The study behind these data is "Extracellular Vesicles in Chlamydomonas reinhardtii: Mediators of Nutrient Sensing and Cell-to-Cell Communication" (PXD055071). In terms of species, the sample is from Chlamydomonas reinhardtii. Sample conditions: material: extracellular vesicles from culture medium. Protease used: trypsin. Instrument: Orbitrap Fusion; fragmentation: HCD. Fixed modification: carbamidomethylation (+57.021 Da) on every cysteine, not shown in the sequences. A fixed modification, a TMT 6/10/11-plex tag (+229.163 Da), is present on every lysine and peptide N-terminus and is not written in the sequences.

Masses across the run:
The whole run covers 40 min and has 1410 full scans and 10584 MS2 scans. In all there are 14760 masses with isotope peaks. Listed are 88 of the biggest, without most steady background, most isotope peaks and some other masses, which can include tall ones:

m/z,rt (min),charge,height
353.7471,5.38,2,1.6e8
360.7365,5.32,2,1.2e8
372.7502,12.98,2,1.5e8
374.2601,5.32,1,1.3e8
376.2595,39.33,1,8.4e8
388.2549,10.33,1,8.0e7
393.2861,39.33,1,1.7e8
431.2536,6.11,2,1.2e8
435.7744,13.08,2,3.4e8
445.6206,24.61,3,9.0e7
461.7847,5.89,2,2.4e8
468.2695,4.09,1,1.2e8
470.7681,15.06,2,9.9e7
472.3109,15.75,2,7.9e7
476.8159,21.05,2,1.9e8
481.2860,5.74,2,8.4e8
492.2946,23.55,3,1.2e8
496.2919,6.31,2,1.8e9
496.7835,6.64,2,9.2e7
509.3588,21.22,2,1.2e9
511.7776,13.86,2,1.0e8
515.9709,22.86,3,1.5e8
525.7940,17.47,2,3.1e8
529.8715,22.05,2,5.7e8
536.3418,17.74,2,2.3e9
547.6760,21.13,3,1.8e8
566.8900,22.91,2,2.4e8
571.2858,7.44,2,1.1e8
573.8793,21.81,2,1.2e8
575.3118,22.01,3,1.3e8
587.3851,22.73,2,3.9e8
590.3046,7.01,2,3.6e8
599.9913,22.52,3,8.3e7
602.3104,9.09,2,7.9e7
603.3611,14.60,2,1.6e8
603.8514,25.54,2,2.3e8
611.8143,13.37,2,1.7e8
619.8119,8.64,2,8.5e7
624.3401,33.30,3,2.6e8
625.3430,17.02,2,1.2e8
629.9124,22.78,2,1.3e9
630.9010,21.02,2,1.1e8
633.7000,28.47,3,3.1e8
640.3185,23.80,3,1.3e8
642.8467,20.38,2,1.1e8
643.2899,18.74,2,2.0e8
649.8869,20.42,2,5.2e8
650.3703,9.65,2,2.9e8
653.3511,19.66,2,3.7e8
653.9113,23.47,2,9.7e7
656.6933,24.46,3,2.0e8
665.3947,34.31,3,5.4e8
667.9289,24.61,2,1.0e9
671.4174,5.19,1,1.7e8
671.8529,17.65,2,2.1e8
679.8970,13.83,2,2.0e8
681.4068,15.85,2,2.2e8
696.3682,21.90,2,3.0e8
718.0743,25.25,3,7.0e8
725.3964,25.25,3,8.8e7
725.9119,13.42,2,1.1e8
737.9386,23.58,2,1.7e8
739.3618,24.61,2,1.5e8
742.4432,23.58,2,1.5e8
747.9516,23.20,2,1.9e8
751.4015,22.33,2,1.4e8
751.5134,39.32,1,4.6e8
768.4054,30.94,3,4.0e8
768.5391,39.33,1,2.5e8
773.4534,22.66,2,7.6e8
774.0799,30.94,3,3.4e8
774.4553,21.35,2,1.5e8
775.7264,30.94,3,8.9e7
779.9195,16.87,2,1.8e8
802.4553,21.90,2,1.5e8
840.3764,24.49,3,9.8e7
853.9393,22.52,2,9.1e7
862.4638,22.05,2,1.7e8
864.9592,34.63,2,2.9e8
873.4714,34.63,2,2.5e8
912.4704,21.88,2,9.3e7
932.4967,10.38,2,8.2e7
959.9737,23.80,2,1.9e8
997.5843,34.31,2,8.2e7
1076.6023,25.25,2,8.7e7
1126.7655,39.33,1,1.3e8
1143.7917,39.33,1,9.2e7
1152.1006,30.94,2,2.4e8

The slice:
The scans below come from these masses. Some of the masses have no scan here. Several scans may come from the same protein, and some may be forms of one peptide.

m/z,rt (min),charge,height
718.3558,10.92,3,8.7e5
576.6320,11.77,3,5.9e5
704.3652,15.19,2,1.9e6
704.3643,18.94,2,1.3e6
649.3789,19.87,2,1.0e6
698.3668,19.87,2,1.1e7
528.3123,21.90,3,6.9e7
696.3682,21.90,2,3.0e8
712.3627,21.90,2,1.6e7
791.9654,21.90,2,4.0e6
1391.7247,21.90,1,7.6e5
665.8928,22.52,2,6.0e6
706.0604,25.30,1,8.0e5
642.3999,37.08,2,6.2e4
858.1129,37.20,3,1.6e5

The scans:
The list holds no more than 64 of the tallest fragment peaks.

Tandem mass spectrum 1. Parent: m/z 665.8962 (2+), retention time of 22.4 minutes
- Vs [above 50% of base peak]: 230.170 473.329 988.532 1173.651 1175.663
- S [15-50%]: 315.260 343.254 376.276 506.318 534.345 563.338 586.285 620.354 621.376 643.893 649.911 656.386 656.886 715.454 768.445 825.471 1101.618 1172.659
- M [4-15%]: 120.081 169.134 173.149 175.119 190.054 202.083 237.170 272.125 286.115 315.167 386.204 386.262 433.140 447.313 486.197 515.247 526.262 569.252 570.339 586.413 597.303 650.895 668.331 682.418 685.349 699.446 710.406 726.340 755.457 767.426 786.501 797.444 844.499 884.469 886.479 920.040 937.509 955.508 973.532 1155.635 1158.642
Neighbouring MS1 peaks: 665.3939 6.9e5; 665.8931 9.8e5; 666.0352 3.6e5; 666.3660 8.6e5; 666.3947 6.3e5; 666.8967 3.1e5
Top hit: LYGFSSAK
Reliability: secure
Protein: Calcium-transporting ATPase (CHLRE_09g388850v5, A0A2K3DDM4)
Assignments: 120.08 [imm(F)] | 230.17 [cleaved tag] | 315.26 [a1] | 343.25 [b1] | 376.28 [y1] | 447.31 [y2] | 506.32 [b2] | 534.35 [y3] | 563.34 [b3] | 621.38 [y4] | 656.89 [precursor-H2O++] | 710.41 [b4] | 768.45 [y5] | 797.44 [b5] | 825.47 [y6] | 884.47 [b6] | 955.51 [b7] | 988.53 [y7]

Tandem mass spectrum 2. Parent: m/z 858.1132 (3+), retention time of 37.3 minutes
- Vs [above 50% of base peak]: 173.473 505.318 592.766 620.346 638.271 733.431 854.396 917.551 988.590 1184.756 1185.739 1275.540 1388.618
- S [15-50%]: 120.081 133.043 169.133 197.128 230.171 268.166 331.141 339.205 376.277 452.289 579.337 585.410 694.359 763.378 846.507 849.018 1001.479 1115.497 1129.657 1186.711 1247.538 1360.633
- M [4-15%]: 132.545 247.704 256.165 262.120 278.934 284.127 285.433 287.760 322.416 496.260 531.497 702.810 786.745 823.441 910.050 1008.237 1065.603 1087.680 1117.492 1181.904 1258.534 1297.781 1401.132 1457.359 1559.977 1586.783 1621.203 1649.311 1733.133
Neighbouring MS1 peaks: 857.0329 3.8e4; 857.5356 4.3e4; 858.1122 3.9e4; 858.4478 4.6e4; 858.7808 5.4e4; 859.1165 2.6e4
Top hit: TFTDCFNCLPVAALIDEK
Reliability: secure
Protein: Serine/threonine-protein phosphatase (CHLRE_06g292550v5, Q9XGU3)
Assignments: 120.08 [imm(F)] | 133.04 [imm(C(cam))] | 169.13 [internal-PV-CO] | 197.13 [internal-PV] | 230.17 [cleaved tag] | 256.17 [internal-AAL] | 262.12 [internal-FN] | 268.17 [internal-PVA] | 339.21 [internal-PVAA] | 376.28 [y1] | 452.29 [internal-PVAAL] | 505.32 [y2] | 579.34 [b3] | 620.35 [y3] | 694.36 [b4] | 733.43 [y4] | 846.51 [y5] | 854.40 [b5] | 917.55 [y6] | 988.59 [y7] | 1001.48 [b6] | 1115.50 [b7] | 1247.54 [a8] | 1275.54 [b8] | 1297.78 [y10] | 1388.62 [b9]

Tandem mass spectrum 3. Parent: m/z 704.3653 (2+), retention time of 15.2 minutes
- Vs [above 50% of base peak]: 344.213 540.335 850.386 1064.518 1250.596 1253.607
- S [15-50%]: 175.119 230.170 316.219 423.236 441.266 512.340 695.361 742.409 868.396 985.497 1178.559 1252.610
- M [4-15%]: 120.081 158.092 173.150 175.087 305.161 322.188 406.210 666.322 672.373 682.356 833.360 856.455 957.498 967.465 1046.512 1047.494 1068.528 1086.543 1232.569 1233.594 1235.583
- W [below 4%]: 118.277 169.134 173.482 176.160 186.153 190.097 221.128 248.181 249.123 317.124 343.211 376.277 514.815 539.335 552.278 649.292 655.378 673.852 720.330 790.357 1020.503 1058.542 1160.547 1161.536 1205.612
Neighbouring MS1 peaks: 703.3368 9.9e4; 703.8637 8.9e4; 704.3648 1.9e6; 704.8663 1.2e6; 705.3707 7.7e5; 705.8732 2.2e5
Top hit: NPVW[Oxidation]NETFR
Reliability: probable
Protein: C2 domain-containing protein (CHLRE_02g110350v5, A0A2K3E2Y6)
Assignments: 120.08 [imm(F)] | 158.09 [y1-NH3] | 175.12 [y1] | 221.13 [internal-TF-CO] | 230.17 [cleaved tag] | 249.12 [internal-TF] | 305.16 [y2-NH3] | 316.22 [a1] | 317.12 [internal-W[Oxidation]N] | 322.19 [y2] | 344.21 [b1] | 406.21 [y3-NH3] | 423.24 [y3] | 441.27 [b2] | 512.34 [a3] | 540.34 [b3] | 552.28 [y4] | 649.29 [y5-NH3] | 666.32 [y5] | 695.36 [precursor-H2O++] | 742.41 [b4] | 850.39 [y6-H2O] | 856.46 [b5] | 868.40 [y6] | 957.50 [a6] | 967.47 [y7] | 985.50 [b6] | 1046.51 [y8-H2O] | 1047.49 [y8-NH3] | 1058.54 [a7] | 1064.52 [y8] | 1068.53 [b7-H2O] | 1086.54 [b7]

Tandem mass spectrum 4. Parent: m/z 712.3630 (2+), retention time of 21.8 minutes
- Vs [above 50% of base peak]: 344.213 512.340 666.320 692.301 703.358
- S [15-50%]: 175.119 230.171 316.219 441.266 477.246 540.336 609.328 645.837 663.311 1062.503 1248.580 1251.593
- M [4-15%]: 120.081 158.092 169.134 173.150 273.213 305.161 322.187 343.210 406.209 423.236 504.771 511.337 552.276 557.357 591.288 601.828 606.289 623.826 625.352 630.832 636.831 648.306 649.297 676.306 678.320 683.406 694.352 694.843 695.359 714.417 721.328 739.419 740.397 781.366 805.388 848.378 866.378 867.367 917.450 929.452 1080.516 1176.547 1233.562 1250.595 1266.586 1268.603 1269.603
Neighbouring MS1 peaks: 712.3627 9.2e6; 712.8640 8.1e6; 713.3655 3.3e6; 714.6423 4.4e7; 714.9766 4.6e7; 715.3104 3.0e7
Relative to scan 3, this peptide measures about 16.00 Da heavier. Recurring here: that scan's b1, b2, b3, y1, y2, y3, y4 and y5. Moved by the same mass: scan 3's y8 to 1080.52.
Top hit: NPVW[Dioxidation]NETFR
Reliability: probable
Protein: C2 domain-containing protein (CHLRE_02g110350v5, A0A2K3E2Y6)
Assignments: 120.08 [imm(F)] | 158.09 [y1-NH3] | 175.12 [y1] | 230.17 [cleaved tag] | 305.16 [y2-NH3] | 316.22 [a1] | 322.19 [y2] | 344.21 [b1] | 406.21 [y3-NH3] | 423.24 [y3] | 441.27 [b2] | 512.34 [a3] | 540.34 [b3] | 552.28 [y4] | 648.31 [y5-H2O] | 649.30 [y5-NH3] | 666.32 [y5] | 703.36 [precursor-H2O++] | 740.40 [b4-H2O] | 866.38 [y6-H2O] | 867.37 [y6-NH3] | 1062.50 [y8-H2O] | 1080.52 [y8]

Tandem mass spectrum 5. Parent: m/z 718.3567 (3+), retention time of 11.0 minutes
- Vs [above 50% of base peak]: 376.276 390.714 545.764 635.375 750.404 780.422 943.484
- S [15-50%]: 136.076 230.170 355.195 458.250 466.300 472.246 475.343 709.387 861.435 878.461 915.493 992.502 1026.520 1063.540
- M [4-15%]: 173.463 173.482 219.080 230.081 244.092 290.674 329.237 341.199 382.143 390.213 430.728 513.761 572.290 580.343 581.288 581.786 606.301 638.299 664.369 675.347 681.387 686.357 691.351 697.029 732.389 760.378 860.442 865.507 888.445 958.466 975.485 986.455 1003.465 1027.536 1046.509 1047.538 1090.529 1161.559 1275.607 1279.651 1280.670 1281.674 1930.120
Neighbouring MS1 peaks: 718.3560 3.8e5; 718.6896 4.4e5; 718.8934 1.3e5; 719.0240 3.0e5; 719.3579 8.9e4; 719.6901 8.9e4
Top hit: VHNEAYM[Oxidation]ANQDCVK
Reliability: secure
Protein: Calcium-transporting ATPase (CHLRE_09g388850v5, A0A2K3DDM4)
Assignments: 136.08 [imm(Y)] | 219.08 [internal-M[Oxidation]A] | 230.17 [cleaved tag] | 244.09 [internal-NE] | 290.67 [b3++] | 329.24 [b1] | 355.20 [b4++] | 376.28 [y1] | 382.14 [internal-AYM[Oxidation]] | 390.71 [b5++] | 430.73 [y5-H2O++] | 466.30 [b2] | 472.25 [b6++] | 475.34 [y2] | 545.76 [b7++] | 580.34 [b3] | 581.29 [b8++] | 581.79 [b8++ 13C] | 635.38 [y3] | 638.30 [b9++] | 681.39 [a4] | 709.39 [b4] | 732.39 [y4-H2O] | 750.40 [y4] | 780.42 [b5] | 860.44 [y5-H2O] | 861.44 [y5-NH3] | 878.46 [y5] | 915.49 [a6] | 943.48 [b6] | 975.49 [y6-NH3] | 992.50 [y6] | 1026.52 [b7-CH4SO] | 1046.51 [y7-NH3] | 1063.54 [y7] | 1090.53 [b7] | 1161.56 [b8] | 1275.61 [b9]

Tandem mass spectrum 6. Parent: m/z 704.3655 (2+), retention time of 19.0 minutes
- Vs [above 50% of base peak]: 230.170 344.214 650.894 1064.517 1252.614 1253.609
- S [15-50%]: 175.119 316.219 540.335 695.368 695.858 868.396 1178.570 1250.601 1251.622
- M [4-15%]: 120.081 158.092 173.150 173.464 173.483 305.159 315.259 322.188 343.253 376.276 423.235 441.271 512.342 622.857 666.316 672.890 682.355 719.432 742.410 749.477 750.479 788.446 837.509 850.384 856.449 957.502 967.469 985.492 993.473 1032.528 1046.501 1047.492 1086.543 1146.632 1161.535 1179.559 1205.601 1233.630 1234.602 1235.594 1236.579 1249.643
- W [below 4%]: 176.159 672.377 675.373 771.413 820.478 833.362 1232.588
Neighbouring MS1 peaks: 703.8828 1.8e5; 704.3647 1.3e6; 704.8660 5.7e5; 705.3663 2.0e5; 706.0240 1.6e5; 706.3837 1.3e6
The same precursor as scan 3, but 4 min later. Shared peaks include that scan's b7, y1, y2, y3, y5, y6, y7 and y8.
Top hit: NPVW[Oxidation]NETFR
Reliability: probable
Protein: C2 domain-containing protein (CHLRE_02g110350v5, A0A2K3E2Y6)
Assignments: 120.08 [imm(F)] | 158.09 [y1-NH3] | 175.12 [y1] | 230.17 [cleaved tag] | 305.16 [y2-NH3] | 316.22 [a1] | 322.19 [y2] | 344.21 [b1] | 423.24 [y3] | 441.27 [b2] | 512.34 [a3] | 540.34 [b3] | 666.32 [y5] | 695.86 [precursor-NH3++] | 742.41 [b4] | 850.38 [y6-H2O] | 856.45 [b5] | 868.40 [y6] | 957.50 [a6] | 967.47 [y7] | 985.49 [b6] | 1046.50 [y8-H2O] | 1047.49 [y8-NH3] | 1064.52 [y8] | 1086.54 [b7]

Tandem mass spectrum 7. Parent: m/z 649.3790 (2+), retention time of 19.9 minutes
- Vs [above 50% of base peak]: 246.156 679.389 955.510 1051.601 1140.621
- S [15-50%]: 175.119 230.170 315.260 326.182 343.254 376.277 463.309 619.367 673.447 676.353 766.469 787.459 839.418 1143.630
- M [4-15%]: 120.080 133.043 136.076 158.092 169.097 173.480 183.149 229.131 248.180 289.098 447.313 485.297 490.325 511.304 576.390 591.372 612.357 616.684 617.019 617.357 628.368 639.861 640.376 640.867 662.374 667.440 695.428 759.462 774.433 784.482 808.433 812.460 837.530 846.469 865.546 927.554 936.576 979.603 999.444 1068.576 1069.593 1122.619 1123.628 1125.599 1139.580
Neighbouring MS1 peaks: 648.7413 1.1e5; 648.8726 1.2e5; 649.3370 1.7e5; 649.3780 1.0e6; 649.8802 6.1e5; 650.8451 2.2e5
Top hit: IFEPAPAPAR
Reliability: secure
Protein: RNA helicase (CHLRE_03g182950v5, A0A2K3DXU4)
Assignments: 120.08 [imm(F)] | 158.09 [y1-NH3] | 169.10 [internal-PA] | 175.12 [y1] | 229.13 [y2-NH3] | 230.17 [cleaved tag] | 246.16 [y2] | 315.26 [a1] | 326.18 [y3-NH3] | 343.25 [b1] | 490.33 [b2] | 511.30 [y5] | 591.37 [a3] | 619.37 [b3] | 640.38 [precursor-H2O++] | 640.87 [precursor-NH3++] | 679.39 [y7] | 759.46 [a5] | 787.46 [b5] | 808.43 [y8] | 955.51 [y9] | 1123.63 [b9]

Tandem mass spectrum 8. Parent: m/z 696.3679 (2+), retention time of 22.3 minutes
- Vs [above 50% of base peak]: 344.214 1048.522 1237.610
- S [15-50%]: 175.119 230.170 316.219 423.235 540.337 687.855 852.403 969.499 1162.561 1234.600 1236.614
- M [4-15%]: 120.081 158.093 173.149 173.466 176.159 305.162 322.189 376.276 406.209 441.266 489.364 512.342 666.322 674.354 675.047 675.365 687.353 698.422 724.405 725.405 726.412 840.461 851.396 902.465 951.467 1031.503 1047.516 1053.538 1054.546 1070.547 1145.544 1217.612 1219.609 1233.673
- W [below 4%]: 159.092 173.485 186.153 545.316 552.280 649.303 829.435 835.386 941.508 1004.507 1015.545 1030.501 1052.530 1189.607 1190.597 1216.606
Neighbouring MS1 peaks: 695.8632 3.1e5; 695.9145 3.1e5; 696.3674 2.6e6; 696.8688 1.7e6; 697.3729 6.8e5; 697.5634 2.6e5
Against scan 3, the neutral mass is about 15.99 Da lighter. Shared peaks include scan 3's b1, b2, b3, y1, y2, y3, y4 and y5. Shifted by that mass: that scan's b4 to 726.41, b5 to 840.46, b6 to 969.50, b7 to 1070.55, y6 to 852.40.
Top hit: NPVWNETFR
Reliability: secure
Protein: C2 domain-containing protein (CHLRE_02g110350v5, A0A2K3E2Y6)
Assignments: 120.08 [imm(F)] | 158.09 [y1-NH3] | 159.09 [imm(W)] | 175.12 [y1] | 230.17 [cleaved tag] | 305.16 [y2-NH3] | 316.22 [a1] | 322.19 [y2] | 344.21 [b1] | 406.21 [y3-NH3] | 423.24 [y3] | 441.27 [b2] | 512.34 [a3] | 540.34 [b3] | 552.28 [y4] | 649.30 [y5-NH3] | 666.32 [y5] | 687.35 [precursor-H2O++] | 687.86 [precursor-NH3++] | 698.42 [a4] | 726.41 [b4] | 835.39 [y6-NH3] | 840.46 [b5] | 852.40 [y6] | 941.51 [a6] | 951.47 [y7] | 969.50 [b6] | 1030.50 [y8-H2O] | 1031.50 [y8-NH3] | 1048.52 [y8] | 1052.53 [b7-H2O] | 1053.54 [b7-H2O 13C] | 1070.55 [b7] | 1217.61 [b8]

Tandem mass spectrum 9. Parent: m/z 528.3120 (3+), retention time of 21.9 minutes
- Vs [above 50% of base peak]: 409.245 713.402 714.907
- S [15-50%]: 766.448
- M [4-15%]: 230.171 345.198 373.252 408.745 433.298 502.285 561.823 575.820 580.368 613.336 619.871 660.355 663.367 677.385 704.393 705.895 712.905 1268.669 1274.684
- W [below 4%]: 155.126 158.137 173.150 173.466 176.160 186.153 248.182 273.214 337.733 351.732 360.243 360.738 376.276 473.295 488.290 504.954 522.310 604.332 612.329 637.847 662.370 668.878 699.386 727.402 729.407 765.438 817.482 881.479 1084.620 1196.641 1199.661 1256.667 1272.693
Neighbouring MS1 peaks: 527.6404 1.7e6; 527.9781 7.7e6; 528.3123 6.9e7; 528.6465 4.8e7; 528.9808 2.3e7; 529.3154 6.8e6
Top hit: DKDWFGK
Reliability: secure
Protein: C2 domain-containing protein (CHLRE_02g110350v5, A0A2K3E2Y6)
Assignments: 230.17 [cleaved tag] | 345.20 [b1] | 351.73 [b2++] | 376.28 [y1] | 409.25 [b3++] | 433.30 [y2] | 502.29 [b4++] | 522.31 [precursor-H2O+++] | 575.82 [b5++] | 580.37 [y3] | 604.33 [b6++] | 619.87 [y6++] | 766.45 [y4] | 817.48 [b3] | 881.48 [y5]

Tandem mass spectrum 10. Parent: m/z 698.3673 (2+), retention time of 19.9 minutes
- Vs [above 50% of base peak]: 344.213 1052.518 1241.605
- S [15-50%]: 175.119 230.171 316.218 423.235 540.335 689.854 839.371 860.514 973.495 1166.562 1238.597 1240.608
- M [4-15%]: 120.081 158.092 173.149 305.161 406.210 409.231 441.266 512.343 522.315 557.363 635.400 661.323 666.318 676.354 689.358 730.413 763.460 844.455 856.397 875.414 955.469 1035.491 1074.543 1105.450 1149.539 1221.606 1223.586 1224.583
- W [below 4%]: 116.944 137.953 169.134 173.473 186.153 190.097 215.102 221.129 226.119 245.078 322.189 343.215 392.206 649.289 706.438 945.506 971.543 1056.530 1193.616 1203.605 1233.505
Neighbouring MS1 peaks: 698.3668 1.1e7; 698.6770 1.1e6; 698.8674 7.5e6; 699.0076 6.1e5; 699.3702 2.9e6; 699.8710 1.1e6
Relative to scan 8, this peptide measures about 4.00 Da heavier. Recurring here: that scan's b1, b2, b3, y1, y2, y3 and y5. Moved by the same mass: scan 8's b4 to 730.41, b5 to 844.46, b6 to 973.50, b7 to 1074.54, b8 to 1221.61.
Top hit: NPVW[Trp->Kynurenin]NETFR
Reliability: probable
Protein: C2 domain-containing protein (CHLRE_02g110350v5, A0A2K3E2Y6)
Assignments: 120.08 [imm(F)] | 158.09 [y1-NH3] | 175.12 [y1] | 230.17 [cleaved tag] | 305.16 [y2-NH3] | 316.22 [a1] | 322.19 [y2] | 344.21 [b1] | 406.21 [y3-NH3] | 423.24 [y3] | 441.27 [b2] | 512.34 [a3] | 540.34 [b3] | 649.29 [y5-NH3] | 666.32 [y5] | 689.36 [precursor-H2O++] | 689.85 [precursor-NH3++] | 730.41 [b4] | 839.37 [y6-NH3] | 844.46 [b5] | 856.40 [y6] | 945.51 [a6] | 955.47 [y7] | 973.50 [b6] | 1035.49 [y8-NH3] | 1052.52 [y8] | 1056.53 [b7-H2O] | 1074.54 [b7] | 1193.62 [a8] | 1203.61 [b8-H2O] | 1221.61 [b8]

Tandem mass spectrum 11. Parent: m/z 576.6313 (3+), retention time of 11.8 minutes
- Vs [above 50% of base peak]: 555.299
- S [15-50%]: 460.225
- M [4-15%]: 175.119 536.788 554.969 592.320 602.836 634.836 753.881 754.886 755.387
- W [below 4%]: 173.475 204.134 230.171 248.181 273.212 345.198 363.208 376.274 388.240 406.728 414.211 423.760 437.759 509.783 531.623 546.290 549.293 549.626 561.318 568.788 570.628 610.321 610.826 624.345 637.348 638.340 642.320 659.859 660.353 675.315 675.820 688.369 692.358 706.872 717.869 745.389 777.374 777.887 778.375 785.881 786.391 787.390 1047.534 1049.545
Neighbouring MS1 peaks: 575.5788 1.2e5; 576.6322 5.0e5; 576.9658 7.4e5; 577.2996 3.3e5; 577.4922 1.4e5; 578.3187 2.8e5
Top hit: DN[Deamidated]GKM[Oxidation]DFVGNR
Reliability: secure
Protein: Calcium-transporting ATPase (CHLRE_09g388850v5, A0A2K3DDM4)
Assignments: 175.12 [y1] | 230.17 [cleaved tag] | 345.20 [b1] | 437.76 [b4++] | 460.23 [b2] | 555.30 [precursor-CH4SO+++] | 568.79 [b6++] | 570.63 [precursor-H2O+++] | 592.32 [y5] | 602.84 [y9-CH4SO++] | 634.84 [y9++] | 642.32 [b7++]

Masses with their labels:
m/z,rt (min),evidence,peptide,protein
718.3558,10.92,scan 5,VHNEAYM[Oxidation]ANQDCVK,Calcium-transporting ATPase (A0A2K3DDM4)
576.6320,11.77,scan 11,DN[Deamidated]GKM[Oxidation]DFVGNR,Calcium-transporting ATPase (A0A2K3DDM4)
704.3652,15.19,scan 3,NPVW[Oxidation]NETFR,C2 domain-containing protein (A0A2K3E2Y6)
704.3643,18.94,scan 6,NPVW[Oxidation]NETFR,C2 domain-containing protein (A0A2K3E2Y6)
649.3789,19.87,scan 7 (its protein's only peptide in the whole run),IFEPAPAPAR,RNA helicase (A0A2K3DXU4) (rests on one peptide)
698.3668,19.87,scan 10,NPVW[Trp->Kynurenin]NETFR,C2 domain-containing protein (A0A2K3E2Y6)
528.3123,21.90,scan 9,DKDWFGK,C2 domain-containing protein (A0A2K3E2Y6)
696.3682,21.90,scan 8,NPVWNETFR,C2 domain-containing protein (A0A2K3E2Y6)
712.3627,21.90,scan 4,NPVW[Dioxidation]NETFR,C2 domain-containing protein (A0A2K3E2Y6)
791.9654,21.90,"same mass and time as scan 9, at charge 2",DKDWFGK,C2 domain-containing protein (A0A2K3E2Y6)
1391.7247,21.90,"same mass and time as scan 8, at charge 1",NPVWNETFR,C2 domain-containing protein (A0A2K3E2Y6)
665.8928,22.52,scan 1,LYGFSSAK,Calcium-transporting ATPase (A0A2K3DDM4)
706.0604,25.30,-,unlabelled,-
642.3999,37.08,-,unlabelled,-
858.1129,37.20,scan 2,TFTDCFNCLPVAALIDEK,Serine/threonine-protein phosphatase (Q9XGU3)

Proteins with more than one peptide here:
- Scans 1, 5 and 11: 3 peptides of Calcium-transporting ATPase (CHLRE_09g388850v5, A0A2K3DDM4). These scans cover residues 438-448, 479-486 and 880-893 of its 1168 residues.
- Scans 3, 4, 6, 8, 9 and 10: 2 peptides of C2 domain-containing protein (CHLRE_02g110350v5, A0A2K3E2Y6). These scans cover residues 20-26 and 51-59 of its 278 residues.